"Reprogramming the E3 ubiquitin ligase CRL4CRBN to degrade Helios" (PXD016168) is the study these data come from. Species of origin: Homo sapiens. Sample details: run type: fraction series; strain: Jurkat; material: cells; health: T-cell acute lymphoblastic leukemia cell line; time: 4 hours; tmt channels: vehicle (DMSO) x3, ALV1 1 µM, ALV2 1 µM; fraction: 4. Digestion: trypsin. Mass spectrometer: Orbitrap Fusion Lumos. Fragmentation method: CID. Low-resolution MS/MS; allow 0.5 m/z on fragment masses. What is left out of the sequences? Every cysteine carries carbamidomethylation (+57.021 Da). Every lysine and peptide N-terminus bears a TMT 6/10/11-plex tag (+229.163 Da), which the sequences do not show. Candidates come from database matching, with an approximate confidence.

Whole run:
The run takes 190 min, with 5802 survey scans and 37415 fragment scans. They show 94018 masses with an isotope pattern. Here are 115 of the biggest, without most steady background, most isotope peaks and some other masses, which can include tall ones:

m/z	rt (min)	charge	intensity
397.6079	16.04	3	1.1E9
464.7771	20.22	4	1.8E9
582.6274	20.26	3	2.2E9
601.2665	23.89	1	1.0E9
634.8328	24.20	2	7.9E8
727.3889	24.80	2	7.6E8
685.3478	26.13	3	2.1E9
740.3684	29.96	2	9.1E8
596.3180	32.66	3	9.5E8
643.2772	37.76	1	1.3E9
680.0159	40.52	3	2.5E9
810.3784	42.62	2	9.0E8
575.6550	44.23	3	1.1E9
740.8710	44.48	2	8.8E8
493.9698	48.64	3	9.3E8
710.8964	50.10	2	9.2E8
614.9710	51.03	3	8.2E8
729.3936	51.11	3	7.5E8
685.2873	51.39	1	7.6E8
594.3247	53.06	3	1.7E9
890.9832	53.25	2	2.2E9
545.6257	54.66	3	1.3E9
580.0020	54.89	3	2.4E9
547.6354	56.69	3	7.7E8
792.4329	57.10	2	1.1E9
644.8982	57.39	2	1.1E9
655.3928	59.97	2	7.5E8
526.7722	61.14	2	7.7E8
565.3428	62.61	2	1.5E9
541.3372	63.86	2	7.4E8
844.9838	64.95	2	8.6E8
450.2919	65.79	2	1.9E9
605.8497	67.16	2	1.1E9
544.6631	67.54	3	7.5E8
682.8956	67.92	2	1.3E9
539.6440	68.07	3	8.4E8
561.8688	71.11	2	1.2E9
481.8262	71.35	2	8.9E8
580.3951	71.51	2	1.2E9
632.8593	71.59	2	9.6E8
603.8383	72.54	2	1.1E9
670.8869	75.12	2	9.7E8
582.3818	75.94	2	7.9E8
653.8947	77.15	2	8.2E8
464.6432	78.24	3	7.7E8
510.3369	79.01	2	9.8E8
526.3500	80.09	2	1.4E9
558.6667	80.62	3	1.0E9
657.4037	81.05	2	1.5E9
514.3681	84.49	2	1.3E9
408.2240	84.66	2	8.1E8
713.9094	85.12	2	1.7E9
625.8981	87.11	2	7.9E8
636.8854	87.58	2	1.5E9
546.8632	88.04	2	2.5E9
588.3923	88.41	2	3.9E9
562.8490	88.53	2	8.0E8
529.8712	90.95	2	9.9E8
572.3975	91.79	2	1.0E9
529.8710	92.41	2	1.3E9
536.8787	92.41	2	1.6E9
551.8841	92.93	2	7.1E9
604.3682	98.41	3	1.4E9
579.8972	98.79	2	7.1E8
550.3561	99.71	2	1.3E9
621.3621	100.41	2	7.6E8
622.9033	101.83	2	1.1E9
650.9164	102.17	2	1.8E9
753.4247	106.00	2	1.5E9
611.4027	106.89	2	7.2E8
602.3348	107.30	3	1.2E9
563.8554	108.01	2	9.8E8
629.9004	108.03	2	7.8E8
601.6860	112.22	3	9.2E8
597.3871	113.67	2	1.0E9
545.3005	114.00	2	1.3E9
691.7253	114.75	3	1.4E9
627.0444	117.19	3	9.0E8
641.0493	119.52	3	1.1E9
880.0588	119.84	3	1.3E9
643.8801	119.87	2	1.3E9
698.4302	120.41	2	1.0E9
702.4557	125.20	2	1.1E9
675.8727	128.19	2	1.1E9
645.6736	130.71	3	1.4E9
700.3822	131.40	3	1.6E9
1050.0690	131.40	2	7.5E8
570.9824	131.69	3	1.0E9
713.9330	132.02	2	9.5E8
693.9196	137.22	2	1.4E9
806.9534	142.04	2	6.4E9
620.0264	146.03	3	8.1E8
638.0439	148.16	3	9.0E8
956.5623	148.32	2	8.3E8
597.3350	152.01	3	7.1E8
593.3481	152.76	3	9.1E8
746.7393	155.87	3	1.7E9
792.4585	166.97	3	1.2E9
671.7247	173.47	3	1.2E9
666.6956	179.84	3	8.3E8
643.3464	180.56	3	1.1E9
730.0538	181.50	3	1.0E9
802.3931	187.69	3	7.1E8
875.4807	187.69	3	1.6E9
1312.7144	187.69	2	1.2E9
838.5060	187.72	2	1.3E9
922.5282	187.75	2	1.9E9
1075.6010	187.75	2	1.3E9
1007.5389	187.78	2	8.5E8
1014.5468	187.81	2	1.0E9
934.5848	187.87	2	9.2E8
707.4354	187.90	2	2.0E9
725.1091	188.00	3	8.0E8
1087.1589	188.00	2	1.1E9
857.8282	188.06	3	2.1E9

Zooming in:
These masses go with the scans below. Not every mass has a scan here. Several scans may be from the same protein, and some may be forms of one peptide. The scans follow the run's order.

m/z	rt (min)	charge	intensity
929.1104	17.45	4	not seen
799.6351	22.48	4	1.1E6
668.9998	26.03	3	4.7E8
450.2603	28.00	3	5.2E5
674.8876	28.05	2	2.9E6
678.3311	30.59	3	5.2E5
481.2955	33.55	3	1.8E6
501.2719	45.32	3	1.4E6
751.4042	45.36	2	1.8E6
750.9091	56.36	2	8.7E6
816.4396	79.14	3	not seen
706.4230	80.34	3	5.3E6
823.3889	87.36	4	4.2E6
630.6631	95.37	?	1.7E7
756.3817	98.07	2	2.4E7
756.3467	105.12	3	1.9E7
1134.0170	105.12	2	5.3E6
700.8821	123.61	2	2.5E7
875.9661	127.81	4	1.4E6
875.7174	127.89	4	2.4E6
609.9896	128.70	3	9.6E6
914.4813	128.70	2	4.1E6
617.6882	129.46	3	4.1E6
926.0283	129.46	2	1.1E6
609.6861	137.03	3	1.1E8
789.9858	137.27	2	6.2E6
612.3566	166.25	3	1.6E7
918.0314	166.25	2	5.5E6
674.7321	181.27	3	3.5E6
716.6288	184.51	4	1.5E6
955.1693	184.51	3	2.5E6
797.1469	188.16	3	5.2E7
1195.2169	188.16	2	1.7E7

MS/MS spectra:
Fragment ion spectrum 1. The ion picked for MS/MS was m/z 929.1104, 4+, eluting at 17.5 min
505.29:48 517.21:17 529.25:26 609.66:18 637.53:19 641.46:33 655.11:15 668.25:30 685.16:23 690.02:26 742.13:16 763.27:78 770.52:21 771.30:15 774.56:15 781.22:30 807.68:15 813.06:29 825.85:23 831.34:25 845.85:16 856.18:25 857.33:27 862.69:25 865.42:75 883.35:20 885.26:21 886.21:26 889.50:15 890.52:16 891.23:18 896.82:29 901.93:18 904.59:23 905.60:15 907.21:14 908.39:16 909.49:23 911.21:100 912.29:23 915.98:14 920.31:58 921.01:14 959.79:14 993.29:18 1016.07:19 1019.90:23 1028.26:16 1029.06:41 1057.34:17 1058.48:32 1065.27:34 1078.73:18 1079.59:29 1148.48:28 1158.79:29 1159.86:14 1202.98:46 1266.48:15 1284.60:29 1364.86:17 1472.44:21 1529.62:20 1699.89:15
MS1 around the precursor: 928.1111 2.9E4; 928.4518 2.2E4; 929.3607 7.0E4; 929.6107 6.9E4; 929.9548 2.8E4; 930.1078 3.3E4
Explained peaks: 668.25 = y5 | 1057.34 = y8 | 529.25 = y8++ | 885.26 = y13++ | 993.29 = y15++ | 1028.26 = y16++ | 1472.44 = y23++ | 505.29 = b2 | 886.21 = b19+++
Top candidate: CDQHTDCYSCTANTNDCHWCNDHCVPR via the M+1 peak
Assignment confidence: very likely
Source protein: Attractin (ATRN, O75882)

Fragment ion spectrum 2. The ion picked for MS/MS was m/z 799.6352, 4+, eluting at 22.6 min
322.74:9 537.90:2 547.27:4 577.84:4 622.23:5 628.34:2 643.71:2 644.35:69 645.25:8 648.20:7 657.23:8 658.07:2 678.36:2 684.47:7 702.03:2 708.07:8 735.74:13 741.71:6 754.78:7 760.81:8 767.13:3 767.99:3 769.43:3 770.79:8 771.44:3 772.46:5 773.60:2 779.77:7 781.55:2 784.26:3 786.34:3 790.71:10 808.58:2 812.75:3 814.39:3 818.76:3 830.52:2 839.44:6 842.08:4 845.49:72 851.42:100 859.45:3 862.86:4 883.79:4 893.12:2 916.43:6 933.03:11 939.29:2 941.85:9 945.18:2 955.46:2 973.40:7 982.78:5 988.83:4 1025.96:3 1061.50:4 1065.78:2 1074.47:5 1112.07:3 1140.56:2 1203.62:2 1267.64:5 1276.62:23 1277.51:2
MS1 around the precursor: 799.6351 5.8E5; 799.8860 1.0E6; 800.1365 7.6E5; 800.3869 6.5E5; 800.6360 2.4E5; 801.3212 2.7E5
Explained peaks: 547.27 = y5 | 644.35 = y6 | 322.74 = y6++ | 772.46 = y7 | 859.45 = y8 | 916.43 = y9 | 973.40 = y10 | 1074.47 = y11 | 708.07 = y15++ | 830.52 = b3 | 862.86 = b11++ | 1025.96 = b15++ | 1112.07 = b17++ | 1140.56 = b18++ | 893.12 = b13-H3PO4++ | 933.03 = b13-H2O++ | 845.49 = b21-H2O+++ | 851.42 = b21+++ or b22-H3PO4+++ | 941.85 = b13++ or b14-H3PO4++ | 1276.62 = b21++ or b22-H3PO4++ | 645.25 = y6 13C | 773.60 = y7 13C
Top candidate: RKSEDGT[+79.9663]PAEDGTPAATGGSQPPSMGR
Assignment confidence: long shot
Could also be: RKS[+79.9663]EDGTPAEDGTPAATGGSQPPSMGR (long shot); RKSEDGTPAEDGT[+79.9663]PAATGGSQPPSMGR (long shot)
The doubt is over which residue is modified.
Source protein: Myb-binding protein 1A (MYBBP1A, Q9BQG0)

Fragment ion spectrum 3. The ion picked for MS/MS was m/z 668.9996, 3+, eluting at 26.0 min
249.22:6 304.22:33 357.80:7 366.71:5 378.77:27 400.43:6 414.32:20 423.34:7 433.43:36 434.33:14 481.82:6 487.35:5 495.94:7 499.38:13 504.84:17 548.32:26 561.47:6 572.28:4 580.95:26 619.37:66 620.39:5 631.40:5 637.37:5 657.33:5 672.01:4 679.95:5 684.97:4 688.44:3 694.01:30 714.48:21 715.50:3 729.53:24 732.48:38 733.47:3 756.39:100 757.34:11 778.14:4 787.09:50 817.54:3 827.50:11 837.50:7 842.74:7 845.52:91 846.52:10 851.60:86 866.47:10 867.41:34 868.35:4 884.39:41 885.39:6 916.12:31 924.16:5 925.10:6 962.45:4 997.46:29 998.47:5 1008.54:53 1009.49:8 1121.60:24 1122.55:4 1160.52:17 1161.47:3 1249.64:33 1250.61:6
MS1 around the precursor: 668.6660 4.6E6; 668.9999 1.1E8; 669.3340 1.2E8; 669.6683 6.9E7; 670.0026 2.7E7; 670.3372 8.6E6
Explained peaks: 304.22 = y2 | 433.43 = y3 | 548.32 = y4 | 619.37 = y5 | 756.39 = y6 | 378.77 = y6++ | 884.39 = y7 | 997.46 = y8 | 499.38 = y8++ | 1160.52 = y9 | 580.95 = y9++ | 637.37 = y10++ | 487.35 = b2 | 631.40 = b4 | 732.48 = b5 | 845.52 = b6 | 1008.54 = b7 | 504.84 = b7++ | 1121.60 = b8 | 561.47 = b8++ | 1249.64 = b9 | 694.01 = b10++ | 729.53 = b11++ | 787.09 = b12++ | 851.60 = b13++ | 916.12 = b14++ | 866.47 = y7-H2O | 714.48 = b5-H2O | 827.50 = b6-H2O | 495.94 = b7-H2O++ | 684.97 = b10-H2O++ | 817.54 = a6 | 434.33 = y3 13C | 620.39 = y5 13C | 733.47 = b5 13C | 757.34 = y6 13C | 846.52 = b6 13C | 885.39 = y7 13C | 998.47 = y8 13C | 1009.49 = b7 13C | 1122.55 = b8 13C | 1161.47 = y9 13C | 1250.61 = b9 13C
Top candidate: EQSGTIYLQHADEER
Assignment confidence: near certain
Source protein: Nuclear pore glycoprotein p62 (NUP62, P37198)

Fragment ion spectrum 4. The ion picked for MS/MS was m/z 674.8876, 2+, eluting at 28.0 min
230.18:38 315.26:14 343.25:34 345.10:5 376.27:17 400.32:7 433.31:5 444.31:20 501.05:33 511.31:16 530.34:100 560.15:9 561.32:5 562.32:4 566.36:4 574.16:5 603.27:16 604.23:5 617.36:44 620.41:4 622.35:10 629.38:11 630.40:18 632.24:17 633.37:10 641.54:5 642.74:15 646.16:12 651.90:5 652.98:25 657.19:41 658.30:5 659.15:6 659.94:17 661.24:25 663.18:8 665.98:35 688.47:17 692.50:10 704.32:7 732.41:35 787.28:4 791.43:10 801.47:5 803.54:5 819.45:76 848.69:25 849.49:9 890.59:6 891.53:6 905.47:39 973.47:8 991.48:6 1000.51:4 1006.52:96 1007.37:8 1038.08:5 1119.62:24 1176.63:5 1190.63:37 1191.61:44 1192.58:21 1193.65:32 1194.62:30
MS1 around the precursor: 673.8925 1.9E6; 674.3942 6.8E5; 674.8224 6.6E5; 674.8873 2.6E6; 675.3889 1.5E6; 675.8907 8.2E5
Explained peaks: 376.27 = y1 | 433.31 = y2 | 530.34 = y3 | 617.36 = y4 | 688.47 = y5 | 905.47 = y7 | 1006.52 = y8 | 343.25 = b1 | 444.31 = b2 | 661.24 = b4 | 732.41 = b5 | 819.45 = b6 | 973.47 = b8 | 801.47 = b6-H2O | 315.26 = a1 | 704.32 = a5 | 791.43 = a6 | 665.98 = precursor-H2O++ | 1007.37 = y8 13C
Top candidate: ITGCASPGK
Assignment confidence: near certain
Source protein: T-complex protein 1 subunit delta (CCT4, P50991)

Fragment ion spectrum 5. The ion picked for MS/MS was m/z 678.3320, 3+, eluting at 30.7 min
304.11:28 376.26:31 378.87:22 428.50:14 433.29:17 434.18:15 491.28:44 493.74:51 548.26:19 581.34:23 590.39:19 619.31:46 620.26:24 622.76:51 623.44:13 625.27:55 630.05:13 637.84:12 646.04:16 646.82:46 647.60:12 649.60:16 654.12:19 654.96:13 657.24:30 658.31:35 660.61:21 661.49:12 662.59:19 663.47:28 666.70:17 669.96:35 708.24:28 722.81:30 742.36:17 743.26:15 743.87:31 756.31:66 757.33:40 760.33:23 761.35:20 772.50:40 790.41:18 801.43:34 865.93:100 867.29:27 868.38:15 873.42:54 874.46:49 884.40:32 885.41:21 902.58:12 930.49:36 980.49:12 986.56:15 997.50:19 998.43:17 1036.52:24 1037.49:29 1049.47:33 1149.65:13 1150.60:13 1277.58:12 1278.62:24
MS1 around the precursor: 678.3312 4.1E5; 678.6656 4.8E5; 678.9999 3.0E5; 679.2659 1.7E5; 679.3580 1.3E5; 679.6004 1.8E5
Relative to scan 3, the neutral mass is about 28.00 Da heavier. Recurring here: scan 3's y2, y3, y4, y5, y6, y6++, y7 and y8. Shifted by that mass: scan 3's b5 to 760.33, b6 to 873.42, b7 to 1036.52, b8 to 1149.65, b9 to 1277.58.
Explained peaks: 304.11 = y2 | 433.29 = y3 | 548.26 = y4 | 619.31 = y5 | 756.31 = y6 | 378.87 = y6++ | 884.40 = y7 | 997.50 = y8 | 760.33 = b5 | 873.42 = b6 | 1036.52 = b7 | 1149.65 = b8 | 1277.58 = b9 | 743.87 = b11++ | 742.36 = b5-H2O | 620.26 = y5 13C | 757.33 = y6 13C | 885.41 = y7 13C
Top candidate: EQS[+27.9949]GTIYLQHADEER
Assignment confidence: toss-up
Could also be: EQSGT[+27.9949]IYLQHADEER (long shot)
The doubt is over which residue is modified.
Source protein: Nuclear pore glycoprotein p62 (NUP62, P37198)

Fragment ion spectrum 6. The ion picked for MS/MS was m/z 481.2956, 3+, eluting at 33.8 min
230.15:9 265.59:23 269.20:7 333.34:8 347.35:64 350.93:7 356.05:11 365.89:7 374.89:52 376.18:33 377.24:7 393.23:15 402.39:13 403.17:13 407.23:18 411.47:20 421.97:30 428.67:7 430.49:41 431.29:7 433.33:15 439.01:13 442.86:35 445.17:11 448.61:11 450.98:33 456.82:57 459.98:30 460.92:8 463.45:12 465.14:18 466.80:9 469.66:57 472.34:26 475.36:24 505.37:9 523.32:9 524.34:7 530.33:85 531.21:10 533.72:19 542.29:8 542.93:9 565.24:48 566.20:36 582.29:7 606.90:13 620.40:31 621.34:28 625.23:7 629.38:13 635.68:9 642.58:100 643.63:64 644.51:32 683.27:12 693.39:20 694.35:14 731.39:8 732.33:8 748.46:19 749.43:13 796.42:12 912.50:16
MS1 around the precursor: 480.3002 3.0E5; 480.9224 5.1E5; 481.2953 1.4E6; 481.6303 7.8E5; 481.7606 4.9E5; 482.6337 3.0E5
Explained peaks: 376.18 = y1 | 433.33 = y2 | 530.33 = y3 | 265.59 = y3++ | 629.38 = y4 | 350.93 = b4++ | 407.23 = b5++ | 912.50 = b6 | 456.82 = b6++ | 505.37 = b7++ | 533.72 = b8++ | 523.32 = b3-NH3 | 475.36 = precursor-H2O+++ | 377.24 = y1 13C | 531.21 = y3 13C
Top candidate: GRPCLVPGK
Assignment confidence: near certain
Source protein: RecQ-mediated genome instability protein 2 (RMI2, Q96E14)

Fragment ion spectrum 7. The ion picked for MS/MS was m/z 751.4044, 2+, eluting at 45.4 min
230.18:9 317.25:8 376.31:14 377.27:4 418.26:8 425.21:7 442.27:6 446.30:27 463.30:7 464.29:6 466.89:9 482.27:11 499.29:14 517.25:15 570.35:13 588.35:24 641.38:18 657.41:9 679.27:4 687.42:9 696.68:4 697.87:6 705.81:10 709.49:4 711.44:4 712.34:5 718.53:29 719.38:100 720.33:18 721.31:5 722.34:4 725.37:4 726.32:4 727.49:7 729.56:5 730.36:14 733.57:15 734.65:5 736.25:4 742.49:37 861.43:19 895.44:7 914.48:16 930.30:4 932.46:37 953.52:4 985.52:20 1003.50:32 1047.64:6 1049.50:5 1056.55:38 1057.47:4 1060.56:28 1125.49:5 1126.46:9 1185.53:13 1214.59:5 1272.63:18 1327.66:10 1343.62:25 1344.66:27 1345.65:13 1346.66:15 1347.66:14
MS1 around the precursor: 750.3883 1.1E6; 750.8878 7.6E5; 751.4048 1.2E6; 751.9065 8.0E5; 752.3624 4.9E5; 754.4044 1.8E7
Explained peaks: 442.27 = y4 | 641.38 = y7 | 985.52 = y10 | 1056.55 = y11 | 1185.53 = y12 | 317.25 = b1 | 446.30 = b2 | 517.25 = b3 | 588.35 = b4 | 861.43 = b6 | 932.46 = b7 | 1003.50 = b8 | 1060.56 = b9 | 1214.59 = b11 | 1327.66 = b12 | 425.21 = y4-NH3 | 482.27 = y5-NH3 | 730.36 = b5-H2O | 418.26 = a2 | 499.29 = y5 or b3-H2O | 570.35 = y6 or b4-H2O | 914.48 = y9 or b7-H2O | 742.49 = precursor-H2O++ | 1057.47 = y11 13C
Top candidate: SEAACLAAGPGIR
Assignment confidence: near certain
Source protein: Attractin (ATRN, O75882)

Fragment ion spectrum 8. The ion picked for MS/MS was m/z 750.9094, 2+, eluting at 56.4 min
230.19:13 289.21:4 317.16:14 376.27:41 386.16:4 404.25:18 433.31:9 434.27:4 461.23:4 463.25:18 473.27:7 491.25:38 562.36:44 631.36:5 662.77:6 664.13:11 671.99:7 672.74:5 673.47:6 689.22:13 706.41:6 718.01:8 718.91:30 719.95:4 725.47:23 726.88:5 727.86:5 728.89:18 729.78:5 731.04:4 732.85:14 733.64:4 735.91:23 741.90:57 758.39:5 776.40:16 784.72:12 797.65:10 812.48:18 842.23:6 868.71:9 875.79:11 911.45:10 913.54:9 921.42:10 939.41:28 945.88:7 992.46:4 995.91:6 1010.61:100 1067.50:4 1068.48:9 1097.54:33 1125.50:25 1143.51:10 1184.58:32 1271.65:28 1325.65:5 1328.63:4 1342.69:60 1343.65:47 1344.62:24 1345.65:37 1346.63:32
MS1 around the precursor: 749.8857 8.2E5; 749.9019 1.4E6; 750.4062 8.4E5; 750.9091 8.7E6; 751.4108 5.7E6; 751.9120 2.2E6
Explained peaks: 562.36 = y2 | 725.47 = y3 | 812.48 = y4 | 913.54 = y5 | 1010.61 = y6 | 1097.54 = y7 | 1184.58 = y8 | 317.16 = b1 | 404.25 = b2 | 491.25 = b3 | 689.22 = b5 | 776.40 = b6 | 939.41 = b7 | 1125.50 = b8 | 992.46 = y6-H2O | 386.16 = b2-H2O | 473.27 = b3-H2O | 758.39 = b6-H2O | 921.42 = b7-H2O | 289.21 = a1 | 463.25 = a3 | 911.45 = a7 | 376.27 = y1 or a2 | 741.90 = precursor-H2O++
Top candidate: SSSPTSYWK
Assignment confidence: near certain
Source protein: Unconventional myosin-XVIIIa (MYO18A, Q92614)

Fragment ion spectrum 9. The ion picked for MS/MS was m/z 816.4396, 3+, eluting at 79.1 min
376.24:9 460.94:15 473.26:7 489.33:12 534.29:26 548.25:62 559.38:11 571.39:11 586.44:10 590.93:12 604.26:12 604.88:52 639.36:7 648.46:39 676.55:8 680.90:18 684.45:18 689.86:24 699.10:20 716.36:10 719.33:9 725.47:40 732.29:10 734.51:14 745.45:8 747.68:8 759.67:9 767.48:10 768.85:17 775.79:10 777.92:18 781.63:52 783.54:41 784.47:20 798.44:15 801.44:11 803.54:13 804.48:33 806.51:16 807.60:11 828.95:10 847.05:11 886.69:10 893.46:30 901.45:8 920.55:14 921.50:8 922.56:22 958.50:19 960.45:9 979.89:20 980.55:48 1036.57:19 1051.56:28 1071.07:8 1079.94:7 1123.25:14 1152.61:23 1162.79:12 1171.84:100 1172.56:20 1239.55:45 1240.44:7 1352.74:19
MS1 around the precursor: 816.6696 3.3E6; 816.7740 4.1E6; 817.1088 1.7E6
Explained peaks: 376.24 = y1 | 489.33 = y2 | 604.26 = y3 | 719.33 = y4 | 806.51 = y5 | 893.46 = y6 | 980.55 = y7 | 1051.56 = y8 | 1152.61 = y9 | 1239.55 = y10 | 1352.74 = y11 | 745.45 = y12++ | 473.26 = b3 | 586.44 = b4 | 901.45 = b7 | 958.50 = b8 | 548.25 = b9++ | 604.88 = b10++ | 648.46 = b11++ | 699.10 = b12++ | 734.51 = b13++ | 777.92 = b14++ | 979.89 = b18++ | 1036.57 = b19++ | 639.36 = b11-H2O++ | 689.86 = b12-H2O++ | 725.47 = b13-H2O++ | 922.56 = b17++ or y16-H2O++ | 1240.44 = y10 13C
Top candidate: GSVILDSGHLSTASSSDDLK
Assignment confidence: near certain
Source protein: Unconventional myosin-XVIIIa (MYO18A, Q92614)

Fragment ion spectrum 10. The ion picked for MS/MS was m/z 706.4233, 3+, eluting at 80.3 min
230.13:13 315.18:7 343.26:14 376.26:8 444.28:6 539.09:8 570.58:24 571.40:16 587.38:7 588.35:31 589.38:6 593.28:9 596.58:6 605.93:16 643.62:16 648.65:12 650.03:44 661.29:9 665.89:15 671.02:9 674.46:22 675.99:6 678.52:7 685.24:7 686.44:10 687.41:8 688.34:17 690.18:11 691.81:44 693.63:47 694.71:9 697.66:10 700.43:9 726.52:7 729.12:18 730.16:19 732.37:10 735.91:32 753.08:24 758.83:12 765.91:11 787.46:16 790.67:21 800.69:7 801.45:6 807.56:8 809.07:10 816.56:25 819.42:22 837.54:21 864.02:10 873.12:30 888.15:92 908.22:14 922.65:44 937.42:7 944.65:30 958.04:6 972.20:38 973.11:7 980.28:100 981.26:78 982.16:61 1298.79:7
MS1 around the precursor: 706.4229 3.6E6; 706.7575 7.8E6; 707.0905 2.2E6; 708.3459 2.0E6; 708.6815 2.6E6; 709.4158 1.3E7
Relative to scan 4, the neutral mass is about 768.49 Da heavier. The peaks in common include scan 4's b1, b2, b4, b5 and b6. Shifted by that mass: scan 4's y3 to 1298.79 (y10 here).
Explained peaks: 587.38 = y5 | 686.44 = y6 | 787.46 = y7 | 1298.79 = y10 | 650.03 = y10++ | 693.63 = y11++ | 729.12 = y12++ | 809.07 = y13++ | 837.54 = y14++ | 888.15 = y15++ | 343.26 = b1 | 444.28 = b2 | 661.29 = b4 | 732.37 = b5 | 819.42 = b6 | 665.89 = b9++ | 765.91 = b11++ | 816.56 = b12++ | 873.12 = b13++ | 922.65 = b14++ | 972.20 = b15++ | 807.56 = b12-H2O++ | 864.02 = b13-H2O++ | 315.18 = a1 | 700.43 = precursor-H2O+++
Top candidate: ITGCASPGKTVTIVVR
Assignment confidence: near certain
Source protein: T-complex protein 1 subunit delta (CCT4, P50991)

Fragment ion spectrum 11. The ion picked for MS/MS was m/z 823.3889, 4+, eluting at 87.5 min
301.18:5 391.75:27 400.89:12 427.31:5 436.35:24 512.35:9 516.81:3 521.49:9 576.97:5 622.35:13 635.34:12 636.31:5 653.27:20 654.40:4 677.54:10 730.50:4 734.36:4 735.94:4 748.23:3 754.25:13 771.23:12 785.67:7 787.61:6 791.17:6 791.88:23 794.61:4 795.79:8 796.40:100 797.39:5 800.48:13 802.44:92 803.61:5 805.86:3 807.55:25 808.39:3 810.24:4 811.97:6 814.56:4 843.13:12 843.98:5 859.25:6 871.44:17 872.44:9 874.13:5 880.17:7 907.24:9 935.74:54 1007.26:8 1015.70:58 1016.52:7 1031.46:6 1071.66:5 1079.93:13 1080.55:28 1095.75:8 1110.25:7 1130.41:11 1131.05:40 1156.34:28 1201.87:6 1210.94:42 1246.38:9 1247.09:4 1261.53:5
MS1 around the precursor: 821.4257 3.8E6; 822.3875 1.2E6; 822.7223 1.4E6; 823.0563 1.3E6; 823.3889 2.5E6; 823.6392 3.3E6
Explained peaks: 512.35 = y8++ | 785.67 = y13++ | 843.13 = y14++ | 907.24 = y15++ | 935.74 = y16++ | 1015.70 = y17++ | 677.54 = y17+++ | 1079.93 = y18++ | 1130.41 = y19++ | 754.25 = y19+++ | 1210.94 = y20++ | 807.55 = y20+++ | 1246.38 = y21++ | 301.18 = b1 | 653.27 = b5 | 800.48 = b6 | 400.89 = b6++ | 871.44 = b7 | 436.35 = b7++ | 1031.46 = b8 | 1261.53 = b10 | 635.34 = b5-H2O | 636.31 = b5-H2O 13C | 654.40 = b5 13C | 872.44 = b7 13C
Top candidate: APPGTFACTECGQDFAQEAGLHQHYIR
Assignment confidence: near certain
Source protein: Zinc finger protein 576 (ZNF576, Q9H609)

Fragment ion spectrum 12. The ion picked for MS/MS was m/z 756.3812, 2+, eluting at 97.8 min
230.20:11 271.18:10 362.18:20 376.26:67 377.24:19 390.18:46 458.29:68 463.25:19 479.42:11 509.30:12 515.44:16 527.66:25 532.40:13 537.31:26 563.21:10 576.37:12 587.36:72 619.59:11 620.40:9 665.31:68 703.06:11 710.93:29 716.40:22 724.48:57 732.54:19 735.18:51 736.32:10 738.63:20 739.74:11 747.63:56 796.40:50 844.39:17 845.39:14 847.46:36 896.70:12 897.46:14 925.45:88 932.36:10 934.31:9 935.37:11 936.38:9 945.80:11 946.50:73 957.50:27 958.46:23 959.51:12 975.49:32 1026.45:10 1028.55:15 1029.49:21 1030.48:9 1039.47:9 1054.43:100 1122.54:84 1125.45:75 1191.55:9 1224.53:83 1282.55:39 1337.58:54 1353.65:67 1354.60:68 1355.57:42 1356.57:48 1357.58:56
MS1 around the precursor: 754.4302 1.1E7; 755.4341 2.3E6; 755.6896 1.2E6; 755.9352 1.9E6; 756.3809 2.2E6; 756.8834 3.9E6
Explained peaks: 458.29 = y4 | 587.36 = y5 | 716.40 = y6 | 847.46 = y7 | 975.49 = y8 | 1122.54 = y9 | 390.18 = b1 | 537.31 = b2 | 665.31 = b3 | 796.40 = b4 | 925.45 = b5 | 1054.43 = b6 | 1125.45 = b7 | 1224.53 = b8 | 1337.58 = b9 | 271.18 = y2-NH3 | 957.50 = y8-H2O | 479.42 = y8-H2O++ | 362.18 = a1 | 509.30 = a2 | 1026.45 = a6 | 747.63 = precursor-H2O++
Top candidate: CFQMEEAVLR
Assignment confidence: near certain
Source protein: Guanine nucleotide-binding protein-like 3-like protein (GNL3L, Q9NVN8)

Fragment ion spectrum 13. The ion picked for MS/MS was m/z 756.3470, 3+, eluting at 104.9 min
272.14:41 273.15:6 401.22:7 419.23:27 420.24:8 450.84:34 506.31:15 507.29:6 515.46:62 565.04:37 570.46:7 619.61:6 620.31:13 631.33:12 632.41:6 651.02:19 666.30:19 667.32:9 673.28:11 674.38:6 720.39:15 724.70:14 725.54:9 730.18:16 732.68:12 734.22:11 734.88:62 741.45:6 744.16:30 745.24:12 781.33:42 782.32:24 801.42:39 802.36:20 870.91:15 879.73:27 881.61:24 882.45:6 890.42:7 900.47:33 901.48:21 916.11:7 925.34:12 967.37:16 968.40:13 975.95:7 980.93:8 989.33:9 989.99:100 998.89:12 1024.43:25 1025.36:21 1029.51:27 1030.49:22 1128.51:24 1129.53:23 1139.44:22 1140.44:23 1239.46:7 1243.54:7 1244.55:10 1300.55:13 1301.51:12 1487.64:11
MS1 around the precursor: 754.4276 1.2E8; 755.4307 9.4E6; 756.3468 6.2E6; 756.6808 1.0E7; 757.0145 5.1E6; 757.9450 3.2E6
Explained peaks: 272.14 = y2 | 419.23 = y3 | 506.31 = y4 | 666.30 = y5 | 781.33 = y6 | 967.37 = y7 | 1024.43 = y8 | 1139.44 = y9 | 570.46 = y9++ | 619.61 = y10++ | 734.22 = y12++ | 673.28 = b5 | 900.47 = b7 | 450.84 = b7++ | 1029.51 = b8 | 515.46 = b8++ | 1128.51 = b9 | 565.04 = b9++ | 1243.54 = b10 | 1300.55 = b11 | 651.02 = b11++ | 744.16 = b12++ | 881.61 = b14++ | 925.34 = b15++ | 998.89 = b16++ | 734.88 = b12-H2O++ | 916.11 = b15-H2O++ | 989.33 = b16-H2O++ | 801.42 = b6 or b13++ | 420.24 = y3 13C | 507.29 = y4 13C | 667.32 = y5 13C | 674.38 = b5 13C | 782.32 = y6 13C | 901.48 = b7 13C | 1030.49 = b8 13C | 1301.51 = b11 13C
Top candidate: AGEGEQVEVDGWDCSFPR
Assignment confidence: near certain
Source protein: Speckle targeted PIP5K1A-regulated poly(A) polymerase (TUT1, Q9H6E5)

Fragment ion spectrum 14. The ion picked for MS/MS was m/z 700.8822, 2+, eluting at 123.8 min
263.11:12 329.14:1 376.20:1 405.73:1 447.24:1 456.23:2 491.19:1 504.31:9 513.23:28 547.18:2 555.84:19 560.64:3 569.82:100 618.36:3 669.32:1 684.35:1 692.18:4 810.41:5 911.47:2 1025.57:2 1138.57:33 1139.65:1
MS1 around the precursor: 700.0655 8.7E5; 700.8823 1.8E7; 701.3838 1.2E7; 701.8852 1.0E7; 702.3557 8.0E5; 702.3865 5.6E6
Explained peaks: 263.11 = y2 | 376.20 = y3 | 810.41 = b5 | 911.47 = b6 | 1025.57 = b7 | 513.23 = b7++ | 1138.57 = b8 | 569.82 = b8++ | 618.36 = b9++ | 504.31 = b7-H2O++ | 1139.65 = b8 13C
Top candidate: VCAHITNIPF
Assignment confidence: near certain
Source protein: RNA-binding protein 12 (RBM12, Q9NTZ6)

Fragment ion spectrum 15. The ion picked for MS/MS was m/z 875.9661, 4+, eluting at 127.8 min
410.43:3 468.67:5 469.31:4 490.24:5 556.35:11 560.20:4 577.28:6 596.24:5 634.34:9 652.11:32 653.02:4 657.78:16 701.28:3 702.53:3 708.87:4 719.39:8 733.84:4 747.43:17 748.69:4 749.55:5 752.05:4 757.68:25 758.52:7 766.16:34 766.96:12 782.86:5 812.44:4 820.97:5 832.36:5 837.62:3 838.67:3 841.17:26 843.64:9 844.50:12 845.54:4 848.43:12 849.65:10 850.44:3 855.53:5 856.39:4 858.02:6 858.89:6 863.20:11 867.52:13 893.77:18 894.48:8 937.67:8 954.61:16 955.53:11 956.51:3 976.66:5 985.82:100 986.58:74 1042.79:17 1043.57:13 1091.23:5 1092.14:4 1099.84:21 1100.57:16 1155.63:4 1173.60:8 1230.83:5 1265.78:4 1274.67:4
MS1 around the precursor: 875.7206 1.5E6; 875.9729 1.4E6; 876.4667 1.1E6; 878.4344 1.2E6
Explained peaks: 490.24 = y2 | 577.28 = y3 | 702.53 = y11++ | 752.05 = y12++ | 893.77 = y15++ | 985.82 = y17++ | 1042.79 = y18++ | 1173.60 = y20++ | 556.35 = b3 | 855.53 = b6 | 954.61 = b7 | 1155.63 = b9 | 766.16 = b12++ | 858.02 = b14++ | 652.11 = y10++ or b10++ | 843.64 = y5 or y22-H2O+++ | 1099.84 = b19++ or y19++ | 955.53 = b7 13C
Top candidate: VNLPTTVSNFNNPSPSVVTATTSVHESNK via the M+1 peak
Assignment confidence: likely
Could also be: VNLPTTVSNFNN[+0.9840]PSPSVVTATTSVHESNK (long shot)
The extra dalton could be deamidation or an isotope peak.
Source protein: RNA-binding protein 12 (RBM12, Q9NTZ6)

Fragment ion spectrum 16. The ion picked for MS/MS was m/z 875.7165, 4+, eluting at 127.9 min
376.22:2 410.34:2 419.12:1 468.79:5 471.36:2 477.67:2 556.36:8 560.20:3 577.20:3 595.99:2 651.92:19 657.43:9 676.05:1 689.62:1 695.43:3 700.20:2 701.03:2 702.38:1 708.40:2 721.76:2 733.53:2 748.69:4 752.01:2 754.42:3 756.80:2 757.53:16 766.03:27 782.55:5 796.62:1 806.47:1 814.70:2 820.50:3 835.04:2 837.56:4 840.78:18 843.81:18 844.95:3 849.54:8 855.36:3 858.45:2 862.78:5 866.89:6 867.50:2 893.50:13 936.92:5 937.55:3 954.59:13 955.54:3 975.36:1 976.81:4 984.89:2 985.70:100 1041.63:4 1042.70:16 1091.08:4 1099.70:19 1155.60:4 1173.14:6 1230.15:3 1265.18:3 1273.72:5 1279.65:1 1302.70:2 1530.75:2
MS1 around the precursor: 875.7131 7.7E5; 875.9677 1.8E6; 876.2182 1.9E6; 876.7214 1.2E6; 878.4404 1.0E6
Explained peaks: 752.01 = y12++ | 893.50 = y15++ | 936.92 = y16++ | 985.70 = y17++ | 657.43 = y17+++ | 1042.70 = y18++ | 1173.14 = y20++ | 1230.15 = y21++ | 1273.72 = y22++ | 556.36 = b3 | 754.42 = b5 | 954.59 = b7 | 1041.63 = b8 | 1155.60 = b9 | 766.03 = b12++ | 837.56 = b6-H2O | 651.92 = y10++ or b10++ | 843.81 = y22-H2O+++ or y22-NH3+++ | 1099.70 = y19++ or b19++ | 955.54 = b7 13C
Top candidate: VNLPTTVSNFNNPSPSVVTATTSVHESNK
Assignment confidence: near certain
Source protein: RNA-binding protein 12 (RBM12, Q9NTZ6)

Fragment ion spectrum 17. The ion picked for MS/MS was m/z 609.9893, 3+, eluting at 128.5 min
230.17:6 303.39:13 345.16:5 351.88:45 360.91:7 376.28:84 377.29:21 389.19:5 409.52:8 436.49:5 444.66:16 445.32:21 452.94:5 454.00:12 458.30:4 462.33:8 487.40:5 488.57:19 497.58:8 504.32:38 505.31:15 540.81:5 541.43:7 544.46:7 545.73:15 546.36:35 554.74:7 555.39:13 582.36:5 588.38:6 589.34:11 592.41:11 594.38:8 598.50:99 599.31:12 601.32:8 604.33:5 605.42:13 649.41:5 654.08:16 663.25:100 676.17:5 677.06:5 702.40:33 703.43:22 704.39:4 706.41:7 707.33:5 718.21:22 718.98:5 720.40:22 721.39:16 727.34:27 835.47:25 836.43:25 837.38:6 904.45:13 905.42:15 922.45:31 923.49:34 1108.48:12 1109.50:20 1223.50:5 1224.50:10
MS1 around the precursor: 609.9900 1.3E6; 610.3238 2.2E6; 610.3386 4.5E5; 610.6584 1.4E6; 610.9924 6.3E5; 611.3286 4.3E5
Explained peaks: 376.28 = y1 | 504.32 = y2 | 605.42 = y3 | 720.40 = y4 | 360.91 = y4++ | 454.00 = y5++ | 497.58 = y6++ | 345.16 = b1 | 458.30 = b2 | 706.41 = b4 | 835.47 = b5 | 922.45 = b6 | 1108.48 = b7 | 554.74 = b7++ | 663.25 = b9++ | 727.34 = b10++ | 588.38 = y3-NH3 | 702.40 = y4-H2O | 904.45 = b6-H2O | 452.94 = b6-H2O++ | 545.73 = b7-H2O++ | 654.08 = b9-H2O++ | 303.39 = y3++ or b3++ | 377.29 = y1 13C | 505.31 = y2 13C
Top candidate: DLFTESWDTQK
Assignment confidence: near certain
Source protein: CD226 antigen (CD226, Q15762)

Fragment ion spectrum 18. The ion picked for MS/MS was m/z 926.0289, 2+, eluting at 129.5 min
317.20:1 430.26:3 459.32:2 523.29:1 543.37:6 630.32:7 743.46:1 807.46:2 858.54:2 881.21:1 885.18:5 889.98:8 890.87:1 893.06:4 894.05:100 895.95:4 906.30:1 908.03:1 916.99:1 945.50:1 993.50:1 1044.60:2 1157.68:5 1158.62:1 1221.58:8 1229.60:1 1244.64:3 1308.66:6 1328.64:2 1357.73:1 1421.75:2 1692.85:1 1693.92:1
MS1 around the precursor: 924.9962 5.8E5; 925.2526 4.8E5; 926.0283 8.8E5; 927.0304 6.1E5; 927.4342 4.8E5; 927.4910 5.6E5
Explained peaks: 523.29 = y2 | 807.46 = y5 | 1221.58 = y9 | 1308.66 = y10 | 1421.75 = y11 | 317.20 = b1 | 430.26 = b2 | 543.37 = b3 | 630.32 = b4 | 858.54 = b6 | 945.50 = b7 | 1044.60 = b8 | 1158.62 = b9 | 1328.64 = b11
Top candidate: SLLSPMSVNAVM[+15.9949]K
Assignment confidence: near certain
Source protein: T-complex protein 1 subunit delta (CCT4, P50991)

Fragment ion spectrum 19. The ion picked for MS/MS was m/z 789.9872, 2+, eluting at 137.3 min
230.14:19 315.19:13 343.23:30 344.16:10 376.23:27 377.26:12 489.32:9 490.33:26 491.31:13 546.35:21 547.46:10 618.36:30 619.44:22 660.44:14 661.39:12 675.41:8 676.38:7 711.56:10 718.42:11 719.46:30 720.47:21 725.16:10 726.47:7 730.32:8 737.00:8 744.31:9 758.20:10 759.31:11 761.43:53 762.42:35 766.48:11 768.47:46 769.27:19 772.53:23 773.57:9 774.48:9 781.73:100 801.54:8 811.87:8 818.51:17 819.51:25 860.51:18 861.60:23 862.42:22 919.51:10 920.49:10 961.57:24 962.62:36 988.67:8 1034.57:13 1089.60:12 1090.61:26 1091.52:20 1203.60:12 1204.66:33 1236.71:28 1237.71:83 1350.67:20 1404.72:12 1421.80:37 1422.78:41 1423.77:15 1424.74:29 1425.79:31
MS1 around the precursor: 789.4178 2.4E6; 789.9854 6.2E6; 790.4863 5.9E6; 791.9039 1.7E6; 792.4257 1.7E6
Explained peaks: 376.23 = y1 | 489.32 = y2 | 546.35 = y3 | 660.44 = y4 | 761.43 = y5 | 860.51 = y6 | 961.57 = y7 | 1089.60 = y8 | 1236.71 = y9 | 343.23 = b1 | 490.33 = b2 | 618.36 = b3 | 719.46 = b4 | 818.51 = b5 | 919.51 = b6 | 1090.61 = b8 | 1203.60 = b9 | 801.54 = b5-NH3 | 315.19 = a1 | 1091.52 = b8 13C
Top candidate: IFQTVTNGLK
Assignment confidence: near certain
Source protein: Mis18-binding protein 1 (MIS18BP1, Q6P0N0)

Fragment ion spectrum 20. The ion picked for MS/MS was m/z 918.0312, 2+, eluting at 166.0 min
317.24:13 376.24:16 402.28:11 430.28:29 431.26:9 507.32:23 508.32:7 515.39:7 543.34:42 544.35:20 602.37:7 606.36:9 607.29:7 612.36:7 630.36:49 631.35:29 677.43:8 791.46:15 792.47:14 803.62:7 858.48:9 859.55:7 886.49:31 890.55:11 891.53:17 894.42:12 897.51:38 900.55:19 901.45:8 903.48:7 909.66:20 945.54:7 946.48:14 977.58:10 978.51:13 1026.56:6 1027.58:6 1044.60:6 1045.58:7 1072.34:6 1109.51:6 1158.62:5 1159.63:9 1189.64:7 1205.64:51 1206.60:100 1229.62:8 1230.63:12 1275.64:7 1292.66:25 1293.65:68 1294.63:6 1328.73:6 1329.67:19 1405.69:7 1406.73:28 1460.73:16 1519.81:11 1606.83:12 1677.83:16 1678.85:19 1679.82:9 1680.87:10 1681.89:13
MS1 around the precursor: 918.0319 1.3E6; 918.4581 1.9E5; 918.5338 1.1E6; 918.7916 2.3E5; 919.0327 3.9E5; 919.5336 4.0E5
Relative to scan 18, this peptide measures about 16.00 Da lighter. Shared peaks include that scan's b2, b3, b4, b6, b7, b8, b9 and b11. Shifted by that mass: scan 18's y2 to 507.32, y5 to 791.46, y9 to 1205.64, y10 to 1292.66, y11 to 1405.69.
Explained peaks: 376.24 = y1 | 507.32 = y2 | 606.36 = y3 | 677.43 = y4 | 791.46 = y5 | 890.55 = y6 | 977.58 = y7 | 1205.64 = y9 | 1292.66 = y10 | 1405.69 = y11 | 317.24 = b1 | 430.28 = b2 | 543.34 = b3 | 630.36 = b4 | 858.48 = b6 | 945.54 = b7 | 1044.60 = b8 | 1158.62 = b9 | 1229.62 = b10 | 1328.73 = b11 | 1275.64 = y10-NH3 | 612.36 = b4-H2O | 1026.56 = b8-H2O | 1027.58 = b8-NH3 | 402.28 = a2 | 515.39 = a3 | 602.37 = a4 | 431.26 = b2 13C | 508.32 = y2 13C | 544.35 = b3 13C
Top candidate: SLLSPMSVNAVMK
Assignment confidence: near certain
Source protein: T-complex protein 1 subunit delta (CCT4, P50991)

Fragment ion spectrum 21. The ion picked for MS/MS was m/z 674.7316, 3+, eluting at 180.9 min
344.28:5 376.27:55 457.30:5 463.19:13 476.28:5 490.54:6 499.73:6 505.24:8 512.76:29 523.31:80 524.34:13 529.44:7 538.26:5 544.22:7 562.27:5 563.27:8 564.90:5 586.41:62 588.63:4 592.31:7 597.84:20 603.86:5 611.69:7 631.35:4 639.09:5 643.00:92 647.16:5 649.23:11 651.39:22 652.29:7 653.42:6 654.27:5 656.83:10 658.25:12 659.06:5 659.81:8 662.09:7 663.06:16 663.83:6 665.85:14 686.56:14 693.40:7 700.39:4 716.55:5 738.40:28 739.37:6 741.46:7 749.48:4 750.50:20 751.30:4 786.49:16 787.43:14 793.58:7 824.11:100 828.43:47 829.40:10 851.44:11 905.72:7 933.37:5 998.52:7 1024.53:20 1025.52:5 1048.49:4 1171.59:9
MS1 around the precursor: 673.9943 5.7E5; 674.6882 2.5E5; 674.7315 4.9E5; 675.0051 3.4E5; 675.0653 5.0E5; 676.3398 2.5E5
Explained peaks: 376.27 = y1 | 523.31 = y2 | 651.39 = y3 | 738.40 = y4 | 851.44 = y5 | 998.52 = y6 | 499.73 = y6++ | 597.84 = y8++ | 662.09 = y9++ | 457.30 = b2 | 544.22 = b3 | 700.39 = b5 | 828.43 = b6 | 463.19 = b7++ | 1024.53 = b8 | 512.76 = b8++ | 1171.59 = b9 | 586.41 = b9++ | 643.00 = b10++ | 686.56 = b11++ | 750.50 = b12++ | 824.11 = b13++ | 524.34 = y2 13C | 652.29 = y3 13C | 739.37 = y4 13C | 829.40 = b6 13C | 1025.52 = b8 13C
Top candidate: LNSVGQPVFLSQFK
Assignment confidence: near certain
Source protein: Methyltransferase-like protein 22 (METTL22, Q9BUU2)

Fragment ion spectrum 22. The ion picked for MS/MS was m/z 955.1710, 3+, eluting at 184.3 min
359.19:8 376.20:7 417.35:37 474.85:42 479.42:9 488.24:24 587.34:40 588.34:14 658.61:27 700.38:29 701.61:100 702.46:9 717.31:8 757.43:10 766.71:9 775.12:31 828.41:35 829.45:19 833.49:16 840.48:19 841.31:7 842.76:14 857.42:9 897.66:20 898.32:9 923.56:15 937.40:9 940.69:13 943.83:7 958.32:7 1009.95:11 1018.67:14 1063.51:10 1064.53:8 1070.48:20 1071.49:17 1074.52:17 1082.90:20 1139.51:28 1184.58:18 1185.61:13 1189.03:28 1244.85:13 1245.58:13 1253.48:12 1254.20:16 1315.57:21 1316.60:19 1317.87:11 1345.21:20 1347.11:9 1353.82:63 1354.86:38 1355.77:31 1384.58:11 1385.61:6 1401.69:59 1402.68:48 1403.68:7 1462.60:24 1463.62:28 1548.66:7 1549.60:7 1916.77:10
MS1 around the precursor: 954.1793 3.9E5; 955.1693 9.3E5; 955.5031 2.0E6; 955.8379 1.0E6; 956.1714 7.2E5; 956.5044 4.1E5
Explained peaks: 376.20 = y1 | 833.49 = y5 | 417.35 = y5++ | 474.85 = y6++ | 1063.51 = y7 | 1401.69 = y10 | 701.61 = y10++ | 1548.66 = y11 | 775.12 = y11++ | 840.48 = y12++ | 897.66 = y13++ | 1018.67 = y15++ | 1082.90 = y16++ | 1139.51 = y17++ | 1189.03 = y18++ | 1253.48 = y19++ | 359.19 = b1 | 488.24 = b2 | 587.34 = b3 | 700.38 = b4 | 828.41 = b5 | 479.42 = b6++ | 1070.48 = b7 | 1184.58 = b8 | 1315.57 = b9 | 1462.60 = b10 | 958.32 = b14++ | 1244.85 = b19++ | 588.34 = b3 13C | 829.45 = b5 13C | 1064.53 = y7 13C | 1185.61 = b8 13C | 1316.60 = b9 13C | 1402.68 = y10 13C | 1549.60 = y11 13C
Top candidate: EEVLQELNMFPQLDDEATRK
Assignment confidence: near certain
Source protein: Guanine nucleotide-binding protein-like 3-like protein (GNL3L, Q9NVN8)

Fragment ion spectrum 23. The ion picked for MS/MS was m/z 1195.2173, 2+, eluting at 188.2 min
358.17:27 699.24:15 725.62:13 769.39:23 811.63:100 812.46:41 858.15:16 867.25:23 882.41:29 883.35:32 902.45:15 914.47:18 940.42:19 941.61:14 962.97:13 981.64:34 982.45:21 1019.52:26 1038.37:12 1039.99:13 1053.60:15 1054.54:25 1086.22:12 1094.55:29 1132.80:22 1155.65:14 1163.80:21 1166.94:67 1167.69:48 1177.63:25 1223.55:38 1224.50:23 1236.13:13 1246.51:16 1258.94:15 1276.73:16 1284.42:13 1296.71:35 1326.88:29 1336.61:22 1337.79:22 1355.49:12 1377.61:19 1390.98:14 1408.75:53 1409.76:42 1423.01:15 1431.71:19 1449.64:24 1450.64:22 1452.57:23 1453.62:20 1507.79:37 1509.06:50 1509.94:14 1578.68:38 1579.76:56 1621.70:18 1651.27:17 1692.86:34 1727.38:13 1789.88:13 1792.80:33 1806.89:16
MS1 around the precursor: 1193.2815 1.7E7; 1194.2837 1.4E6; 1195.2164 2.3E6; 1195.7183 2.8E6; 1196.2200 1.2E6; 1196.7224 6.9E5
Explained peaks: 811.63 = y7 | 940.42 = y8 | 1053.60 = y9 | 1166.94 = y10 | 1408.75 = y12 | 1507.79 = y13 | 358.17 = b1 | 769.39 = b5 | 882.41 = b6 | 981.64 = b7 | 1094.55 = b8 | 1223.55 = b9 | 1336.61 = b10 | 1449.64 = b11 | 1578.68 = b12 | 1431.71 = b11-H2O | 812.46 = y7 13C | 941.61 = y8 13C | 982.45 = b7 13C | 1224.50 = b9 13C | 1337.79 = b10 13C | 1409.76 = y12 13C | 1450.64 = b11 13C
Top candidate: QPENALVLELLEPLLSIIR
Assignment confidence: near certain
Source protein: Myb-binding protein 1A (MYBBP1A, Q9BQG0)

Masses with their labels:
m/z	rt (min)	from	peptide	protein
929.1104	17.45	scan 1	CDQHTDCYSCTANTNDCHWCNDHCVPR via the M+1 peak	ATRN
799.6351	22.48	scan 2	RKSEDGT[+79.9663]PAEDGTPAATGGSQPPSMGR (site uncertain)	MYBBP1A
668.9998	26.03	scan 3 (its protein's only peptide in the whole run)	EQSGTIYLQHADEER	NUP62 (rests on one peptide)
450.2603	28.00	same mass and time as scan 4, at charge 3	ITGCASPGK	CCT4
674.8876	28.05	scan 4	ITGCASPGK	CCT4
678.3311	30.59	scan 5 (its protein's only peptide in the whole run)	EQS[+27.9949]GTIYLQHADEER (site uncertain)	NUP62 (rests on one peptide)
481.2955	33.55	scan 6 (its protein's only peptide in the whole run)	GRPCLVPGK	RMI2 (rests on one peptide)
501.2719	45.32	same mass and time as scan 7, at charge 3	SEAACLAAGPGIR	ATRN
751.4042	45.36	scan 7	SEAACLAAGPGIR	ATRN
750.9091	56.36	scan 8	SSSPTSYWK	MYO18A
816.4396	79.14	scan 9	GSVILDSGHLSTASSSDDLK	MYO18A
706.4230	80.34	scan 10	ITGCASPGKTVTIVVR	CCT4
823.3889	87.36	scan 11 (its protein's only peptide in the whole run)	APPGTFACTECGQDFAQEAGLHQHYIR	ZNF576 (rests on one peptide)
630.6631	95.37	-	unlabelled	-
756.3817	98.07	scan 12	CFQMEEAVLR	GNL3L
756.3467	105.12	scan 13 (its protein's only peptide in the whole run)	AGEGEQVEVDGWDCSFPR	TUT1 (rests on one peptide)
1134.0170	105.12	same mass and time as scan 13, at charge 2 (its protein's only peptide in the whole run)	AGEGEQVEVDGWDCSFPR	TUT1 (rests on one peptide)
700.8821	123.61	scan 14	VCAHITNIPF	RBM12
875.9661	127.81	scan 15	VNLPTTVSNFNNPSPSVVTATTSVHESNK via the M+1 peak (uncertain)	RBM12
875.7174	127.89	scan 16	VNLPTTVSNFNNPSPSVVTATTSVHESNK	RBM12
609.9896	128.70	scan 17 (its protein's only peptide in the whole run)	DLFTESWDTQK	CD226 (rests on one peptide)
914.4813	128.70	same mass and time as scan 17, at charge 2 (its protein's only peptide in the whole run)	DLFTESWDTQK	CD226 (rests on one peptide)
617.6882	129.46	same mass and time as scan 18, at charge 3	SLLSPMSVNAVM[+15.9949]K	CCT4
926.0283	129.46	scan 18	SLLSPMSVNAVM[+15.9949]K	CCT4
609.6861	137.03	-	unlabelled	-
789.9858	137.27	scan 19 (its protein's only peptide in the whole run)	IFQTVTNGLK	MIS18BP1 (rests on one peptide)
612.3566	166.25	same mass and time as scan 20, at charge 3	SLLSPMSVNAVMK	CCT4
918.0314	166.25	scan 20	SLLSPMSVNAVMK	CCT4
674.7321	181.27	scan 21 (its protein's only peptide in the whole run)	LNSVGQPVFLSQFK	METTL22 (rests on one peptide)
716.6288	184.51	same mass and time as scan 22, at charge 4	EEVLQELNMFPQLDDEATRK	GNL3L
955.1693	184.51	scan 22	EEVLQELNMFPQLDDEATRK	GNL3L
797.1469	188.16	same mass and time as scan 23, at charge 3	QPENALVLELLEPLLSIIR	MYBBP1A
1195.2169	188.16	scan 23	QPENALVLELLEPLLSIIR	MYBBP1A

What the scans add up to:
- Scans 1 and 7: 2 peptides of Attractin (ATRN, O75882). These scans cover residues 653-665 and 704-730 of its 1429 residues.
- Scans 2 and 23: 2 peptides of Myb-binding protein 1A (MYBBP1A, Q9BQG0). These scans cover residues 839-857 and 1184-1210 of its 1328 residues.
- Scans 4, 10, 18 and 20: 3 peptides of T-complex protein 1 subunit delta (CCT4, P50991). These scans cover residues 181-193 and 376-391 of its 539 residues.
- Scans 8 and 9: 2 peptides of Unconventional myosin-XVIIIa (MYO18A, Q92614). These scans cover residues 88-107 and 2005-2013 of its 2054 residues.
- Scans 12 and 22: 2 peptides of Guanine nucleotide-binding protein-like 3-like protein (GNL3L, Q9NVN8). These scans cover residues 103-122 and 152-161 of its 582 residues.
- Scans 14, 15 and 16: 2 peptides of RNA-binding protein 12 (RBM12, Q9NTZ6). These scans cover residues 117-145 and 544-553 of its 932 residues.